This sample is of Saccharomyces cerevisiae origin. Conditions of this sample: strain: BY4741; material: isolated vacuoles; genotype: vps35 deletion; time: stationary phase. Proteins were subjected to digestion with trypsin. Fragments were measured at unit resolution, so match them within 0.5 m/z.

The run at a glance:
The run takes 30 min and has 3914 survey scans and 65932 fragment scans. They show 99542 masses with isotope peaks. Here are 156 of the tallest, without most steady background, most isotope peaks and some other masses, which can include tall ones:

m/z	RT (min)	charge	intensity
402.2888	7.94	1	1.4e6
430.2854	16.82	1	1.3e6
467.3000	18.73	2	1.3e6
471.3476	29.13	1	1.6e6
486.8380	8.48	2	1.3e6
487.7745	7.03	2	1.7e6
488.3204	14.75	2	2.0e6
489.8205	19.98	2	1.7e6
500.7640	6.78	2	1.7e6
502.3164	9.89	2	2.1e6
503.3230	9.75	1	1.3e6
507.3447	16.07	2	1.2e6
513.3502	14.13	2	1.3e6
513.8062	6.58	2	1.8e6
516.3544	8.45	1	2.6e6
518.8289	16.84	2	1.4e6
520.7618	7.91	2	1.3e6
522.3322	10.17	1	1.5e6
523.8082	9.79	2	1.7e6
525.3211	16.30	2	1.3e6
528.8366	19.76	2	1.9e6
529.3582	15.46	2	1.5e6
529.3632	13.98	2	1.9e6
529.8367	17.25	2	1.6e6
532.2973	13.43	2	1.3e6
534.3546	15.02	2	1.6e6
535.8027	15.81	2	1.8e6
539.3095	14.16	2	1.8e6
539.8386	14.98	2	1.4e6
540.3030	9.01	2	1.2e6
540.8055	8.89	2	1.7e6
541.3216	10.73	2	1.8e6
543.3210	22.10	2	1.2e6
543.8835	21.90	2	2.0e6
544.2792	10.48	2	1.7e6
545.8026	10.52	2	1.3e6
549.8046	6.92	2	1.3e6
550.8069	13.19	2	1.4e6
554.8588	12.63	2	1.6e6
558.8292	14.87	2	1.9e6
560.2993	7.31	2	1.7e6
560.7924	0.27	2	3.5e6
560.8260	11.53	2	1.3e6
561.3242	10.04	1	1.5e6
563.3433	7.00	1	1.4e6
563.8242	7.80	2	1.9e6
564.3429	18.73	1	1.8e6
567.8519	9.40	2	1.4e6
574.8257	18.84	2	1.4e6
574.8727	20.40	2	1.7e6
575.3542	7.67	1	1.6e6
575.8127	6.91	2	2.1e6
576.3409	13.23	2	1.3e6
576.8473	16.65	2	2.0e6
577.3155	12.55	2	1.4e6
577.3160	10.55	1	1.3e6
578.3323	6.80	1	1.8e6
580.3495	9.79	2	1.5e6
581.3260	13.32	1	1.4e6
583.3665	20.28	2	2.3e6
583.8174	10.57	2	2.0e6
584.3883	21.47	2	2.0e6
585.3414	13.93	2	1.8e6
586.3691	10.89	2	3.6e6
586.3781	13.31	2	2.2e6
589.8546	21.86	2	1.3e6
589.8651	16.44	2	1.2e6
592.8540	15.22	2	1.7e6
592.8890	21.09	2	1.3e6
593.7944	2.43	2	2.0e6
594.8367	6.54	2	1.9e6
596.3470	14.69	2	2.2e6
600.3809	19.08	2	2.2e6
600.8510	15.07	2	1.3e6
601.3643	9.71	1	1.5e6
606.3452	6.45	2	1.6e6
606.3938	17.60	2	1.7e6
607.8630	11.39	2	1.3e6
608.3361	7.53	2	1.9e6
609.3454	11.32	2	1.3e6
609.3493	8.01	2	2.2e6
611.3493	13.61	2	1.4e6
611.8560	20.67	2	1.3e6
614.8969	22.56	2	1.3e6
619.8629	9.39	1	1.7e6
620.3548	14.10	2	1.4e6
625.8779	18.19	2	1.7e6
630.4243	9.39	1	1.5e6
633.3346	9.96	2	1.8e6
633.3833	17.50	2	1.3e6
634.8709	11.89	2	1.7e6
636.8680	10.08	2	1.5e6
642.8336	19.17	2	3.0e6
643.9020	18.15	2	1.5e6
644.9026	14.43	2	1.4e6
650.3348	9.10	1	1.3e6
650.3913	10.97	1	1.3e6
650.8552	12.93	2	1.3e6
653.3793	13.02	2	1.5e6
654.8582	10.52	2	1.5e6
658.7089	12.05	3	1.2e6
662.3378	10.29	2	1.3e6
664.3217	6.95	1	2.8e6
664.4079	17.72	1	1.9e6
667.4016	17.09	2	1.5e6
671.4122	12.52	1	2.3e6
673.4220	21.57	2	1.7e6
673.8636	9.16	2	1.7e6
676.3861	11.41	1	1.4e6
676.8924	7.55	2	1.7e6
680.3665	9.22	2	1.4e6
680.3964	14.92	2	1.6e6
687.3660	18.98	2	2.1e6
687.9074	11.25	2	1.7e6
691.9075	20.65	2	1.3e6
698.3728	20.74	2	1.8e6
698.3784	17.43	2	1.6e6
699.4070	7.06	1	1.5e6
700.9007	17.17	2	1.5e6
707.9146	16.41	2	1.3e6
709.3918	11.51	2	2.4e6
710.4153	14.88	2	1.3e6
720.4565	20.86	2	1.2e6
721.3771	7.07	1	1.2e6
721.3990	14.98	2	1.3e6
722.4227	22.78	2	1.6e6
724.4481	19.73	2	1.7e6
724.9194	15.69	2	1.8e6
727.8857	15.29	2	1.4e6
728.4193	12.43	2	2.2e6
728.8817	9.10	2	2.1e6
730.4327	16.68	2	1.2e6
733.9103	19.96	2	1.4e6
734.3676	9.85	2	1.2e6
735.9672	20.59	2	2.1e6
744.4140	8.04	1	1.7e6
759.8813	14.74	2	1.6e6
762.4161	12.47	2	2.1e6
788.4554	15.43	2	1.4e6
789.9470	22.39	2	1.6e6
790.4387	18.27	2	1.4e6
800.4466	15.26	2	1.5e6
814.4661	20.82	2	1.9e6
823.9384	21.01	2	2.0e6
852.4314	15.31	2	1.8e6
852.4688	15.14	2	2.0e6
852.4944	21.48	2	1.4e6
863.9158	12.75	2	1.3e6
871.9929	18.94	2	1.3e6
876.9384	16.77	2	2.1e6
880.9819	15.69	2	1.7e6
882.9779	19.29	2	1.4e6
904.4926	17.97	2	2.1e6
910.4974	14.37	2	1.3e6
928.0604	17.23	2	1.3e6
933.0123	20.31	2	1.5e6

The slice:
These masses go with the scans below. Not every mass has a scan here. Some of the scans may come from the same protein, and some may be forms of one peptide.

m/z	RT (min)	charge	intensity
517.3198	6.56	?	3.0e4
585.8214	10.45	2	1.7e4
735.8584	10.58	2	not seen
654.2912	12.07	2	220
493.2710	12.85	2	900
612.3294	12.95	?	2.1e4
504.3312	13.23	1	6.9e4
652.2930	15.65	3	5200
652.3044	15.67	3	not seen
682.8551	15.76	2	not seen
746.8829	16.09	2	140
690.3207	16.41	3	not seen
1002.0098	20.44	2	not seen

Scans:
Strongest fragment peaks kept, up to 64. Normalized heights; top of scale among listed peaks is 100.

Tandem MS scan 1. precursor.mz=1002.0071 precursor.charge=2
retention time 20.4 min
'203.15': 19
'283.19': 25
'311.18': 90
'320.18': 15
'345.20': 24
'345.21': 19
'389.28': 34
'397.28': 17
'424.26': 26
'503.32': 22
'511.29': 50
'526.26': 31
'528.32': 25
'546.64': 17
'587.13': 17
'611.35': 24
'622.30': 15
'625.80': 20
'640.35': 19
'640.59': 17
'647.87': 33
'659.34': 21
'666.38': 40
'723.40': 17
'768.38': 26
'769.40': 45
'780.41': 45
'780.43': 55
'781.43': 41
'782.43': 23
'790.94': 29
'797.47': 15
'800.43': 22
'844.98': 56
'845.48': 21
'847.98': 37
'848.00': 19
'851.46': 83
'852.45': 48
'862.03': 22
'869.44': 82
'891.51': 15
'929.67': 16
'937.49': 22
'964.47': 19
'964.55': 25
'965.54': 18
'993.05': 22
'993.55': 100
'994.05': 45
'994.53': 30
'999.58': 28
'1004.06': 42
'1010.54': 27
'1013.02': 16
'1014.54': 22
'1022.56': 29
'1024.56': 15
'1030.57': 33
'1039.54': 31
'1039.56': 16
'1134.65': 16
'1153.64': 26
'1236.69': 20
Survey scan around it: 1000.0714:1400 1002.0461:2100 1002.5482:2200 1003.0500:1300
Fragment matches:
389.28	y(3) +ELK
503.32	y(4) +N
666.38	y(5) +Y
780.43	y(6) +N
851.46	y(7) +A
964.55	y(8) +I
1134.65	y(10) +GL
311.18	b(2) +FY
424.26	b(3) +I
511.29	b(4) +S
768.38	b(6) +QE
869.44	b(7) +T
1039.54	b(9) +GL
622.30	b(5)-NH3
1022.56	b(9)-NH3
283.19	a(2)
611.35	a(5)
993.05	prec-H2O²⁺
852.45	y(7) M+1
965.54	y(8) M+1
Peptide call: FYISQETGLIANYNELK
Reliability: high, 99%
Source protein: Low-affinity phosphate transporter PHO91 (PHO91, P27514)

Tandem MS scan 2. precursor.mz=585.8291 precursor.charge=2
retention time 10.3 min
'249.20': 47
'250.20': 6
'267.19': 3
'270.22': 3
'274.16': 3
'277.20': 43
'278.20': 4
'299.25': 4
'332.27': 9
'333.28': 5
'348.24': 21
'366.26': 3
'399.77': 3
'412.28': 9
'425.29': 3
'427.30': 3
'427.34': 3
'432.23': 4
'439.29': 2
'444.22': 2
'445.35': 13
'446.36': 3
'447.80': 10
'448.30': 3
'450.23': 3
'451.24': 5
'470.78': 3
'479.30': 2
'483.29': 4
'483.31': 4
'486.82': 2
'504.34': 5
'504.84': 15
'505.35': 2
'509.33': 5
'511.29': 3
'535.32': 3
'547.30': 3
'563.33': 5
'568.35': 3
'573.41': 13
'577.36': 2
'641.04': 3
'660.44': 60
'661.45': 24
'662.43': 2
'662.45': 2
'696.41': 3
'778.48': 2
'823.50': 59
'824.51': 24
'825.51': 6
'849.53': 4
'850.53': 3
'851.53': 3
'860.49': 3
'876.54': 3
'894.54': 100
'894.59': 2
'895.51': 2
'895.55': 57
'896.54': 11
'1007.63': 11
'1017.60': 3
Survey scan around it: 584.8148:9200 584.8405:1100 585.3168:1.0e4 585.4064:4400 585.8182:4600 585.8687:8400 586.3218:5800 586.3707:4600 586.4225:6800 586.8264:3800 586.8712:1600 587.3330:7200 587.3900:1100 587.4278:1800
Fragment matches:
332.27	y(2) +K(+57.02)K
445.35	y(3) +L
573.41	y(4) +Q
660.44	y(5) +S
823.50	y(6) +Y
412.28	y(6)²⁺
894.54	y(7) +A
447.80	y(7)²⁺
1007.63	y(8) +L
277.20	b(2) +YL
348.24	b(3) +A
511.29	b(4) +Y
427.30	y(3)-H2O
876.54	y(7)-H2O
249.20	a(2)
483.29	a(4)
446.36	y(3) M+1
661.45	y(5) M+1
824.51	y(6) M+1
Peptide call: YLAYSQLK(+57.02)K
Reliability: medium, 70%
Alternatives: another sequence or form (very low, 30%)
Source protein: Low-affinity phosphate transporter PHO91 (PHO91, P27514), if the peptide is right

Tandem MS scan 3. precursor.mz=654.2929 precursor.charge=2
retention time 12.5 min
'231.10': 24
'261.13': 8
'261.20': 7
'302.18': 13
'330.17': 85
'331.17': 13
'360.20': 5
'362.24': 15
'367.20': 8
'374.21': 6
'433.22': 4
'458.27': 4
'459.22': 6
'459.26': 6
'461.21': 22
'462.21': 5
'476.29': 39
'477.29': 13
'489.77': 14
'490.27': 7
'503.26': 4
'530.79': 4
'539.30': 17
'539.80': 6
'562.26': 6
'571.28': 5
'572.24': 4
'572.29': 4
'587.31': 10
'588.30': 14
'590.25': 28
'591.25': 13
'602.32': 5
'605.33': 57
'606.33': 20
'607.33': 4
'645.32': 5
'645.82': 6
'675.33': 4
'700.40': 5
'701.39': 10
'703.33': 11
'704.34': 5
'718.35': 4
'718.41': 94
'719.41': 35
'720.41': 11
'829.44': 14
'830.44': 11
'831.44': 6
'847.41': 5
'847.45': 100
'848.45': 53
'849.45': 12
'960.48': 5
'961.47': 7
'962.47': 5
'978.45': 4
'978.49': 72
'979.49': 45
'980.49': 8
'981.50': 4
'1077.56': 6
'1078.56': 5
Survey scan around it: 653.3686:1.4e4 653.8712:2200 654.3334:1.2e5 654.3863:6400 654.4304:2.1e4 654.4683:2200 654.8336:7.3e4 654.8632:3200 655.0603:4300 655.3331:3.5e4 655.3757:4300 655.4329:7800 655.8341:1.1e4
Fragment matches:
261.13	y(2) +NK
362.24	y(3) +T
476.29	y(4) +N
605.33	y(5) +E
718.41	y(6) +L
847.45	y(7) +E
978.49	y(8) +M
489.77	y(8)²⁺
1077.56	y(9) +V
539.30	y(9)²⁺
231.10	b(2) +DD
330.17	b(3) +V
461.21	b(4) +M
590.25	b(5) +E
703.33	b(6) +L
458.27	y(4)-H2O
459.26	y(4)-NH3
587.31	y(5)-H2O
588.30	y(5)-NH3
700.40	y(6)-H2O
701.39	y(6)-NH3
829.44	y(7)-H2O
960.48	y(8)-H2O
961.47	y(8)-NH3
302.18	a(3)
433.22	a(4)
562.26	a(5)
675.33	a(6)
645.32	prec-H2O²⁺
462.21	b(4) M+1
477.29	y(4) M+1
591.25	b(5) M+1
606.33	y(5) M+1
704.34	b(6) M+1
719.41	y(6) M+1
848.45	y(7) M+1
962.47	y(8)-NH3 M+1
979.49	y(8) M+1
1078.56	y(9) M+1
Peptide call: DDVMELENTNK
Reliability: high, 99%
Source protein: Low-affinity phosphate transporter PHO91 (PHO91, P27514)

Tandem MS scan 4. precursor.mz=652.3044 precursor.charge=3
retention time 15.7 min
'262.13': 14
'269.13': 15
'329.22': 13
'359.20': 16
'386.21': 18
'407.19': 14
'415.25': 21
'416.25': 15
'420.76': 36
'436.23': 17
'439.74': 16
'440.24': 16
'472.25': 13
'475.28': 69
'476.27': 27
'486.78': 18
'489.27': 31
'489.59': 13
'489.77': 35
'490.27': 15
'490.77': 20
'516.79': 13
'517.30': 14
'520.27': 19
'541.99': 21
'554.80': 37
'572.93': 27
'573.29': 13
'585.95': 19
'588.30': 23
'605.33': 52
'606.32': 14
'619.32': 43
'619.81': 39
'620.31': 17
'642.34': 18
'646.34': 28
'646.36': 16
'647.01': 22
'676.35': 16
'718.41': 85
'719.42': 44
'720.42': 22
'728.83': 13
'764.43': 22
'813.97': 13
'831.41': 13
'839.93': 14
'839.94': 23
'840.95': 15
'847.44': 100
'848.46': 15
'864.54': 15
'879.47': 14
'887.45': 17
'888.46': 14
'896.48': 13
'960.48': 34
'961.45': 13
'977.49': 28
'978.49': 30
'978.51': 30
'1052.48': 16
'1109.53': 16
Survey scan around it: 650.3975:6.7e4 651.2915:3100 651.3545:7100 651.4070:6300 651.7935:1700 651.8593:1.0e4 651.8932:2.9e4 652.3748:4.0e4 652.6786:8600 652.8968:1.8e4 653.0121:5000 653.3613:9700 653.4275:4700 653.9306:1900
Relative to scan 3, this peptide measures about 647.32 Da heavier. Recurring here: that scan's y(4), y(5), y(6), y(7) and y(8). Moved by the same mass: that scan's b(3) to 977.49 (b(8) here).
Fragment matches:
476.27	y(4)
605.33	y(5) +E
718.41	y(6) +L
847.44	y(7) +E
978.49	y(8) +M
407.19	b(3) +YNE
520.27	b(4) +L
439.74	b(7)²⁺ +KDD
977.49	b(8) +V
489.27	b(8)²⁺
554.80	b(9)²⁺ +M
619.32	b(10)²⁺ +E
606.32	y(5) M+1
719.42	y(6) M+1
848.46	y(7) M+1
Peptide call: YNELKDDVMELENTNK
Reliability: high, 99%
Source protein: Low-affinity phosphate transporter PHO91 (PHO91, P27514)

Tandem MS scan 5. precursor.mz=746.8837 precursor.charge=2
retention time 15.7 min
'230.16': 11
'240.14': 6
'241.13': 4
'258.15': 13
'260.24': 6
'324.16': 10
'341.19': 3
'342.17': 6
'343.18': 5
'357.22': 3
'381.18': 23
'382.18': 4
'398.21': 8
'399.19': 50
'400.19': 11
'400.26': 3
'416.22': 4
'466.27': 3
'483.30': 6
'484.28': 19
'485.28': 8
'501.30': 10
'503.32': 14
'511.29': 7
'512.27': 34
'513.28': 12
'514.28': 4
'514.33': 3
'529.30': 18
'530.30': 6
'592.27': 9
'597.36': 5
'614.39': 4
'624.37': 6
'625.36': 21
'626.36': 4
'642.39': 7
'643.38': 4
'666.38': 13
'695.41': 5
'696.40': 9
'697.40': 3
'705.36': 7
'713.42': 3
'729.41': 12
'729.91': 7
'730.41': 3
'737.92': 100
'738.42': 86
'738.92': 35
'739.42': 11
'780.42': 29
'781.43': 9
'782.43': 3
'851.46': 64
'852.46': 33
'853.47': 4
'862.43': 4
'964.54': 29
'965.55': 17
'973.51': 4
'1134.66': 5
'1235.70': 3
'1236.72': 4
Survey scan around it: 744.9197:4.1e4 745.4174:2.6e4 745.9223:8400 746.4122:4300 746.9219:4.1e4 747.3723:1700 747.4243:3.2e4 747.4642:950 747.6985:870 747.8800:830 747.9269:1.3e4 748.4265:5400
Compared with scan 1, the neutral mass is about 510.25 Da lighter. Recurring here: that scan's y(4), y(5), y(6), y(7), y(8) and y(10). Shifted by that mass: scan 1's b(6) to 258.15 (b(2) here), b(9) to 529.30 (b(5) here).
Fragment matches:
260.24	y(2) +LK
503.32	y(4) +NE
666.38	y(5) +Y
780.42	y(6) +N
851.46	y(7) +A
964.54	y(8) +I
1134.66	y(10) +GL
1235.70	y(11) +T
258.15	b(2) +QE
416.22	b(4) +TG
529.30	b(5) +L
642.39	b(6) +I
713.42	b(7) +A
240.14	b(2)-H2O
341.19	b(3)-H2O
342.17	b(3)-NH3
398.21	b(4)-H2O
399.19	b(4)-NH3
511.29	b(5)-H2O
512.27	b(5)-NH3
624.37	b(6)-H2O
625.36	b(6)-NH3
695.41	b(7)-H2O
696.40	b(7)-NH3
973.51	b(9)-NH3
230.16	a(2)
501.30	a(5)
614.39	a(6)
737.92	prec-H2O²⁺
400.19	b(4)-NH3 M+1
513.28	b(5)-NH3 M+1
530.30	b(5) M+1
626.36	b(6)-NH3 M+1
643.38	b(6) M+1
697.40	b(7)-NH3 M+1
781.43	y(6) M+1
852.46	y(7) M+1
965.55	y(8) M+1
Peptide call: QETGLIANYNELK
Reliability: high, 99%
Source protein: Low-affinity phosphate transporter PHO91 (PHO91, P27514)

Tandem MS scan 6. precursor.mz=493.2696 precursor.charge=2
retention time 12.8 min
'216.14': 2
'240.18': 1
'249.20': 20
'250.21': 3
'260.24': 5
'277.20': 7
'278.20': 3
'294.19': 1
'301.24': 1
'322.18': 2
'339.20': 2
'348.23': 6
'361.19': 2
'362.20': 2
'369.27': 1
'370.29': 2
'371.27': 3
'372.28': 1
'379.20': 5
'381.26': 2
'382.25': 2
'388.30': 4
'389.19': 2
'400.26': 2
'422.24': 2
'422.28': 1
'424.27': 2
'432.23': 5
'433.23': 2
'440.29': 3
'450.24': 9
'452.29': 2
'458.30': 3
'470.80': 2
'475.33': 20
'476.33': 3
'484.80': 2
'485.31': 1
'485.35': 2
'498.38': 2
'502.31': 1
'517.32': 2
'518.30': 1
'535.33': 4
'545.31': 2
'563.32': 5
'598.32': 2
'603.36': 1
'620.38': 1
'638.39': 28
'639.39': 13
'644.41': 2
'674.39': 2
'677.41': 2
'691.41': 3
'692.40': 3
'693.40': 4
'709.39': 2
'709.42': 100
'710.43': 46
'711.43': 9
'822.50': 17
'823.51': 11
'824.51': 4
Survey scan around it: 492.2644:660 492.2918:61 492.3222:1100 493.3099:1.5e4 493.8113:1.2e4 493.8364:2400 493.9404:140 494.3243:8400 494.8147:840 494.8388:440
Fragment matches:
260.24	y(2) +LK
388.30	y(3) +Q
475.33	y(4) +S
638.39	y(5) +Y
709.42	y(6) +A
822.50	y(7) +L
277.20	b(2) +YL
348.23	b(3) +A
370.29	y(3)-H2O
371.27	y(3)-NH3
458.30	y(4)-NH3
691.41	y(6)-H2O
249.20	a(2)
476.33	y(4) M+1
639.39	y(5) M+1
710.43	y(6) M+1
823.51	y(7) M+1
Peptide call: YLAYSQLK
Reliability: high, 99%
Source protein: Low-affinity phosphate transporter PHO91 (PHO91, P27514)

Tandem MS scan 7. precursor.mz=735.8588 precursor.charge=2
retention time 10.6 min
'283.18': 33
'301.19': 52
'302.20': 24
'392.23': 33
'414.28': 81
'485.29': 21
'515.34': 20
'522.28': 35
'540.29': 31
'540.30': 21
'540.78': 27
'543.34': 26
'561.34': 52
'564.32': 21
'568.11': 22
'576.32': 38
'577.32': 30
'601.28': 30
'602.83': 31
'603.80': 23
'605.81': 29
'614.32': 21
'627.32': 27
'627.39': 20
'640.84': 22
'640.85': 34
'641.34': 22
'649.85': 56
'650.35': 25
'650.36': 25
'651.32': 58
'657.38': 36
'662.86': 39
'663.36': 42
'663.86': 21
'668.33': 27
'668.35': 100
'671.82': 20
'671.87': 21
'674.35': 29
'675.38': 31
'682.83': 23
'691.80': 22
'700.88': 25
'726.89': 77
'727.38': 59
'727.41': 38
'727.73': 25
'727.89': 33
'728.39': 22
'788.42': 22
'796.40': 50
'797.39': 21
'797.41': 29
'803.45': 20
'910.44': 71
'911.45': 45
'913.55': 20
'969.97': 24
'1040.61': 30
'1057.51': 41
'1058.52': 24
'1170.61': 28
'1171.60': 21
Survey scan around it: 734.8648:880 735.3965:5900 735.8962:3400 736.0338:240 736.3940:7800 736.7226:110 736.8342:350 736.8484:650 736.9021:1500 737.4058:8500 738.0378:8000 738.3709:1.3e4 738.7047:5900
Fragment matches:
540.29	y(4)
668.35	y(5) +Q
796.40	y(6) +Q
910.44	y(7) +N
1057.51	y(8) +F
1170.61	y(9) +L
649.85	y(10)²⁺ +Q
301.19	b(3) +ATQ
414.28	b(4) +L
561.34	b(5) +F
675.38	b(6) +N
803.45	b(7) +Q
662.86	b(11)²⁺
522.28	y(4)-H2O
650.35	y(5)-H2O
283.18	b(3)-H2O
543.34	b(5)-H2O
657.38	b(6)-H2O
913.55	b(8)-H2O
726.89	prec-H2O²⁺
797.39	y(6) M+1
911.45	y(7) M+1
1058.52	y(8) M+1
1171.60	y(9) M+1
Peptide call: ATQLFNQQQQHQ
Reliability: high, 99%
Source protein: Low-affinity phosphate transporter PHO91 (PHO91, P27514)

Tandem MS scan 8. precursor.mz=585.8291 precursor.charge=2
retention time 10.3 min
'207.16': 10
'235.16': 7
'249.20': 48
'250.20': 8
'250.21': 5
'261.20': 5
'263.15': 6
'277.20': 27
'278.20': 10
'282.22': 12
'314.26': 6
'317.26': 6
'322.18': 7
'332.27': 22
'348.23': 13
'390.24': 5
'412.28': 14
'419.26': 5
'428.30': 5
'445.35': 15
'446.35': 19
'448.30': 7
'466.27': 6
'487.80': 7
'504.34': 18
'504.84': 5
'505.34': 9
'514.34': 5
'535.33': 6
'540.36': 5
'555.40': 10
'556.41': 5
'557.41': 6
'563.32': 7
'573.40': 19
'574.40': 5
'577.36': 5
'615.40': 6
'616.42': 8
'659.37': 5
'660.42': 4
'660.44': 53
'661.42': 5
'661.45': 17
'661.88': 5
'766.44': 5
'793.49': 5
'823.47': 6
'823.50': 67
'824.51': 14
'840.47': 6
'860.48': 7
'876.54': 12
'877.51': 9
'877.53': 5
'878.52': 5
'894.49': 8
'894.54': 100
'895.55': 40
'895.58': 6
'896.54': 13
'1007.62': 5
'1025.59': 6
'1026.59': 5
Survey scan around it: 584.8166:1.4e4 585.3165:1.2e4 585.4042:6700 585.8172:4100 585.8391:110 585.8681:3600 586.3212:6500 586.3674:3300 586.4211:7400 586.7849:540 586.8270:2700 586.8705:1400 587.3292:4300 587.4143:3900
Compared with scan 6, this peptide measures about 185.12 Da heavier. The peaks in common include scan 6's b(2) and b(3). Shifted by that mass: that scan's y(2) to 445.35 (y(3) here), y(3) to 573.40 (y(4) here), y(4) to 660.44 (y(5) here), y(5) to 823.50 (y(6) here), y(6) to 894.54 (y(7) here).
Fragment matches:
332.27	y(2) +K(+57.02)K
445.35	y(3) +L
573.40	y(4) +Q
660.44	y(5) +S
823.50	y(6) +Y
412.28	y(6)²⁺
894.54	y(7) +A
504.34	y(8)²⁺ +L
277.20	b(2) +YL
348.23	b(3) +A
314.26	y(2)-H2O
428.30	y(3)-NH3
555.40	y(4)-H2O
876.54	y(7)-H2O
249.20	a(2)
574.40	y(4) M+1
661.42	y(5) M+1
824.51	y(6) M+1
895.55	y(7) M+1
Peptide call: YLAYSQLK(+57.02)K
Reliability: medium, 70%
Alternatives: another sequence or form (very low, 30%)
Source protein: Low-affinity phosphate transporter PHO91 (PHO91, P27514), if the peptide is right

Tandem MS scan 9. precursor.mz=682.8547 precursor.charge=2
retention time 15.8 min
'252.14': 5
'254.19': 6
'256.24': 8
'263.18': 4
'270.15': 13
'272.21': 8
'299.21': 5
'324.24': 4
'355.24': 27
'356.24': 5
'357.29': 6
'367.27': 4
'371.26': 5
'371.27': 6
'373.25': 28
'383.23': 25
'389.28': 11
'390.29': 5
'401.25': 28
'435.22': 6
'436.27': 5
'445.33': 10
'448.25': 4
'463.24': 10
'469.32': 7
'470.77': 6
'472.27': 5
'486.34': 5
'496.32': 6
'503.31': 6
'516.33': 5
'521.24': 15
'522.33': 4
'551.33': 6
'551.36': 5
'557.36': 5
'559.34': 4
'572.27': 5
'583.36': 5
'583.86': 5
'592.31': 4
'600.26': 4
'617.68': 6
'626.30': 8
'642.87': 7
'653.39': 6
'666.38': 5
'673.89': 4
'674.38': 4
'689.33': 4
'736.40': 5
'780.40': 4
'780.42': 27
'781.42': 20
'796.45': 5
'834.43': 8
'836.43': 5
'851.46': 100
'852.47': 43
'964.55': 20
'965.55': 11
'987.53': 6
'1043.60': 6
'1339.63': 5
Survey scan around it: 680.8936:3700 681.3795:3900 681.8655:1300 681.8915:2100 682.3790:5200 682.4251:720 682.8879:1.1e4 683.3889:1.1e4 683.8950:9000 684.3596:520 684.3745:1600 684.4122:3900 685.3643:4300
Against scan 5, the neutral mass is about 128.06 Da lighter. The peaks in common include that scan's y(4), y(5), y(6), y(7) and y(8). Shifted by that mass: scan 5's b(5) to 401.25 (b(4) here).
Fragment matches:
389.28	y(3) +ELK
503.31	y(4) +N
666.38	y(5) +Y
780.42	y(6) +N
851.46	y(7) +A
964.55	y(8) +I
401.25	b(4)
371.27	y(3)-H2O
270.15	b(3)-H2O
383.23	b(4)-H2O
496.32	b(5)-H2O
373.25	a(4)
557.36	a(6)
834.43	y(7)-NH3 or a(8)
673.89	prec-H2O²⁺
852.47	y(7) M+1
965.55	y(8) M+1
Peptide call: ETGLIANYNELK
Reliability: high, 99%
Source protein: Low-affinity phosphate transporter PHO91 (PHO91, P27514)

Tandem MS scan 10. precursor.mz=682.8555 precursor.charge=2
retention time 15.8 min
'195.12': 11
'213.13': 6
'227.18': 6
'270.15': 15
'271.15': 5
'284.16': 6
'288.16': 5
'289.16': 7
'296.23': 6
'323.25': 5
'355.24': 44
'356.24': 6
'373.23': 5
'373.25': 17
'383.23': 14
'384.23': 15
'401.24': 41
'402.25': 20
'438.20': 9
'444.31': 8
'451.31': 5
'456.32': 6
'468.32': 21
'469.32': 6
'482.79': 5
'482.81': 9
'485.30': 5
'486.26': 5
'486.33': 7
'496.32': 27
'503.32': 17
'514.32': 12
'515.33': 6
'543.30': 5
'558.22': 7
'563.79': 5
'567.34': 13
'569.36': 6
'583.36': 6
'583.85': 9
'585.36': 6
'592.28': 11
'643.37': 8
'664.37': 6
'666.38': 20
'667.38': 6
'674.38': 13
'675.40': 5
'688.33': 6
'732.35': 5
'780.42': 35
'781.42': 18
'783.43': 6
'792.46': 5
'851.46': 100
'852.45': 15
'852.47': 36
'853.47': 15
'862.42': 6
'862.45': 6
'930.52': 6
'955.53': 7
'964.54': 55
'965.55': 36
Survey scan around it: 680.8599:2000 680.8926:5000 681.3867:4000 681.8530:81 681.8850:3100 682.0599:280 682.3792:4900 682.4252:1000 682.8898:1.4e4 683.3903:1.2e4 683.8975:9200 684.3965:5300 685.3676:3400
The same precursor as scan 9 and at about the same time. The peaks in common include scan 9's b(4), y(4), y(5), y(6), y(7) and y(8).
Fragment matches:
503.32	y(4)
666.38	y(5) +Y
780.42	y(6) +N
851.46	y(7) +A
964.54	y(8) +I
482.81	y(8)²⁺
288.16	b(3) +ETG
401.24	b(4) +L
514.32	b(5) +I
585.36	b(6) +A
862.45	b(8) +NY
485.30	y(4)-H2O
213.13	b(2)-H2O
270.15	b(3)-H2O
383.23	b(4)-H2O
384.23	b(4)-NH3
496.32	b(5)-H2O
567.34	b(6)-H2O
373.25	a(4)
515.33	b(5) M+1
667.38	y(5) M+1
781.42	y(6) M+1
852.45	y(7) M+1
965.55	y(8) M+1
Peptide call: ETGLIANYNELK
Reliability: high, 99%
Source protein: Low-affinity phosphate transporter PHO91 (PHO91, P27514)

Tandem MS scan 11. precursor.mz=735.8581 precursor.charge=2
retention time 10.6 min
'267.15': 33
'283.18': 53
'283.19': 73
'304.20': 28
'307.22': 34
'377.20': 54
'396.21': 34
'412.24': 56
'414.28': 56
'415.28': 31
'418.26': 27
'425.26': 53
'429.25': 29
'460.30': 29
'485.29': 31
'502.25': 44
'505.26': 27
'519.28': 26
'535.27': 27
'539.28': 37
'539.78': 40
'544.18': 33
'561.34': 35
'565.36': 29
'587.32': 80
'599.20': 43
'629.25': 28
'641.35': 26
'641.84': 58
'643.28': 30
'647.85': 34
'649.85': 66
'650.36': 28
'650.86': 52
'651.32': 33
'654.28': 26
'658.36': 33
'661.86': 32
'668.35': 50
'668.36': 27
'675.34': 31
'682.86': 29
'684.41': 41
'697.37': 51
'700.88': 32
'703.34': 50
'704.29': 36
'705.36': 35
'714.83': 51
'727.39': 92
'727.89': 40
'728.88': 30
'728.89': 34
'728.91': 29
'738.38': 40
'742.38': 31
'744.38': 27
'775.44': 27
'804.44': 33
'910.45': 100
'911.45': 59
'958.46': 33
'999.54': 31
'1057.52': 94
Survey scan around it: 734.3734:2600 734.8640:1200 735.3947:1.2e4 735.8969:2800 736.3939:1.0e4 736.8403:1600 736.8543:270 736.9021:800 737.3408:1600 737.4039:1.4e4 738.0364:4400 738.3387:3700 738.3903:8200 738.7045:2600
Same precursor as scan 7 and at about the same time. The peaks in common include that scan's b(4), b(5), b(6), y(5), y(7), y(8) and y(10)²⁺.
Fragment matches:
412.24	y(3) +QHQ
668.35	y(5) +QQ
910.45	y(7) +NQ
1057.52	y(8) +F
649.85	y(10)²⁺ +QL
414.28	b(4)
561.34	b(5) +F
675.34	b(6) +N
650.36	y(5)-H2O
283.19	b(3)-H2O
396.21	b(4)-H2O
775.44	a(7)
911.45	y(7) M+1
Peptide call: ATQLFNQQQQHQ
Reliability: high, 99%
Source protein: Low-affinity phosphate transporter PHO91 (PHO91, P27514)

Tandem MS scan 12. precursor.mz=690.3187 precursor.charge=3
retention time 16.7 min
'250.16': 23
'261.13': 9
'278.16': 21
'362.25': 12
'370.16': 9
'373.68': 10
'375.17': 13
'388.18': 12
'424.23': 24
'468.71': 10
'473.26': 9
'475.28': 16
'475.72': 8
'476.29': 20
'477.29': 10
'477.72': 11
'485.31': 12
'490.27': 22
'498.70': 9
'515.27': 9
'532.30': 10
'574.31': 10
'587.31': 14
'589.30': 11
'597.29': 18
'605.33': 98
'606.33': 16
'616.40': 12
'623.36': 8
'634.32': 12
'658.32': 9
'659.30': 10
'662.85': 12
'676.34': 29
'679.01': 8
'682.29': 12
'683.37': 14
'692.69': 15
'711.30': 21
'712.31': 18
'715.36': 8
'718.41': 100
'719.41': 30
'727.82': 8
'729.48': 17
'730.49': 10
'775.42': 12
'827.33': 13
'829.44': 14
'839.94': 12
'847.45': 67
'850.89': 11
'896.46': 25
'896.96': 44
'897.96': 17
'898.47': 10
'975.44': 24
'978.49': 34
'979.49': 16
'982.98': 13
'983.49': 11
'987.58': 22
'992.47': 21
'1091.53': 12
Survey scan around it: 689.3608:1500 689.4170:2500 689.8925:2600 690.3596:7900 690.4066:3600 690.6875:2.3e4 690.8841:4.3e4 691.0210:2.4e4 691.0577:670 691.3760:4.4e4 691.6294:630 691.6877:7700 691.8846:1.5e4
Relative to scan 4, the neutral mass is about 114.04 Da heavier. Shared peaks include scan 4's y(4), y(5), y(6), y(7) and y(8). Shifted by that mass, divided by the ion's charge: that scan's b(4) to 634.32 (b(5) here), b(8) to 1091.53 (b(9) here), b(10)²⁺ to 676.34 (b(11)²⁺ here).
Fragment matches:
362.25	y(3) +TNK
476.29	y(4) +N
605.33	y(5) +E
718.41	y(6) +L
847.45	y(7) +E
424.23	y(7)²⁺
978.49	y(8) +M
278.16	b(2) +NY
634.32	b(5) +NEL
992.47	b(8) +KDD
1091.53	b(9) +V
676.34	b(11)²⁺ +ME
587.31	y(5)-H2O
829.44	y(7)-H2O
375.17	b(3)-NH3
250.16	a(2)
261.13	y(2) or b(2)-NH3
606.33	y(5) M+1
719.41	y(6) M+1
979.49	y(8) M+1
Peptide call: NYNELKDDVMELENTNK
Reliability: high, 99%
Source protein: Low-affinity phosphate transporter PHO91 (PHO91, P27514)

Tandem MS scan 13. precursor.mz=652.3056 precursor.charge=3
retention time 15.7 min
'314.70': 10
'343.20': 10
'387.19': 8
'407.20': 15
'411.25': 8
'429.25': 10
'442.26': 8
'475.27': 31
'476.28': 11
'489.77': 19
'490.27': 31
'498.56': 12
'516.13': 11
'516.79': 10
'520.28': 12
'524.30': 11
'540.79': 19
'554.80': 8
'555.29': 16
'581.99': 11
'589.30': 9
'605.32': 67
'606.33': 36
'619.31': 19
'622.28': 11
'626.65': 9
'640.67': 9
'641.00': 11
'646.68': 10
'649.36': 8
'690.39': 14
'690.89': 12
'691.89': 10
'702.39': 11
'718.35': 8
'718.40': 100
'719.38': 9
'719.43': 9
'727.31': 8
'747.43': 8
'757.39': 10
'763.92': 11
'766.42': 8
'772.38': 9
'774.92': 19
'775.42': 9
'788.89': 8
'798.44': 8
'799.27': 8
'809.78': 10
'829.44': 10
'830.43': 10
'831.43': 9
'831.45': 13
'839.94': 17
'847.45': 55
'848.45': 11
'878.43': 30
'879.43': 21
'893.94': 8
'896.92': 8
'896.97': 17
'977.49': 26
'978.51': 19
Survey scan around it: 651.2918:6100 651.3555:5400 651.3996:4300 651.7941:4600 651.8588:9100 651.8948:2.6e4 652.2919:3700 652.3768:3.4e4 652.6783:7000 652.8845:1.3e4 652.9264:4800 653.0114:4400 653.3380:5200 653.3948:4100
The same precursor as scan 4 and at about the same time. The peaks in common include scan 4's b(4), b(8), b(9)²⁺, b(10)²⁺, y(4), y(5), y(6) and y(7).
Fragment matches:
476.28	y(4)
605.32	y(5) +E
718.40	y(6) +L
847.45	y(7) +E
774.92	y(13)²⁺
407.20	b(3) +YNE
520.28	b(4) +L
878.43	b(7) +KDD
977.49	b(8) +V
554.80	b(9)²⁺ +M
619.31	b(10)²⁺ +E
829.44	y(7)-H2O
646.68	prec-H2O³⁺
606.33	y(5) M+1
719.38	y(6) M+1
848.45	y(7) M+1
879.43	b(7) M+1
Peptide call: YNELKDDVMELENTNK
Reliability: high, 99%
Source protein: Low-affinity phosphate transporter PHO91 (PHO91, P27514)

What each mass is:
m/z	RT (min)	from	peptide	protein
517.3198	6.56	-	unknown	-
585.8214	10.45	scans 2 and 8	YLAYSQLK(+57.02)K (uncertain)	PHO91, if the peptide is right
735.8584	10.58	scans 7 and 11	ATQLFNQQQQHQ	PHO91
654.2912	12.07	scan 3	DDVMELENTNK	PHO91
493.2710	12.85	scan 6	YLAYSQLK	PHO91
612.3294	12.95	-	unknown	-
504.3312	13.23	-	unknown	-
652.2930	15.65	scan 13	YNELKDDVMELENTNK	PHO91
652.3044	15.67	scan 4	YNELKDDVMELENTNK	PHO91
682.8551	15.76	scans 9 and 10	ETGLIANYNELK	PHO91
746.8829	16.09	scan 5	QETGLIANYNELK	PHO91
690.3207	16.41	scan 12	NYNELKDDVMELENTNK	PHO91
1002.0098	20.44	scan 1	FYISQETGLIANYNELK	PHO91

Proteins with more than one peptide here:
- Scans 1, 3, 4, 5, 6, 7, 9, 10, 11, 12 and 13: 8 peptides of Low-affinity phosphate transporter PHO91 (PHO91, P27514). These scans cover residues 19-26 and 87-126 of its 894 residues. Scans 2 and 8 may belong here too.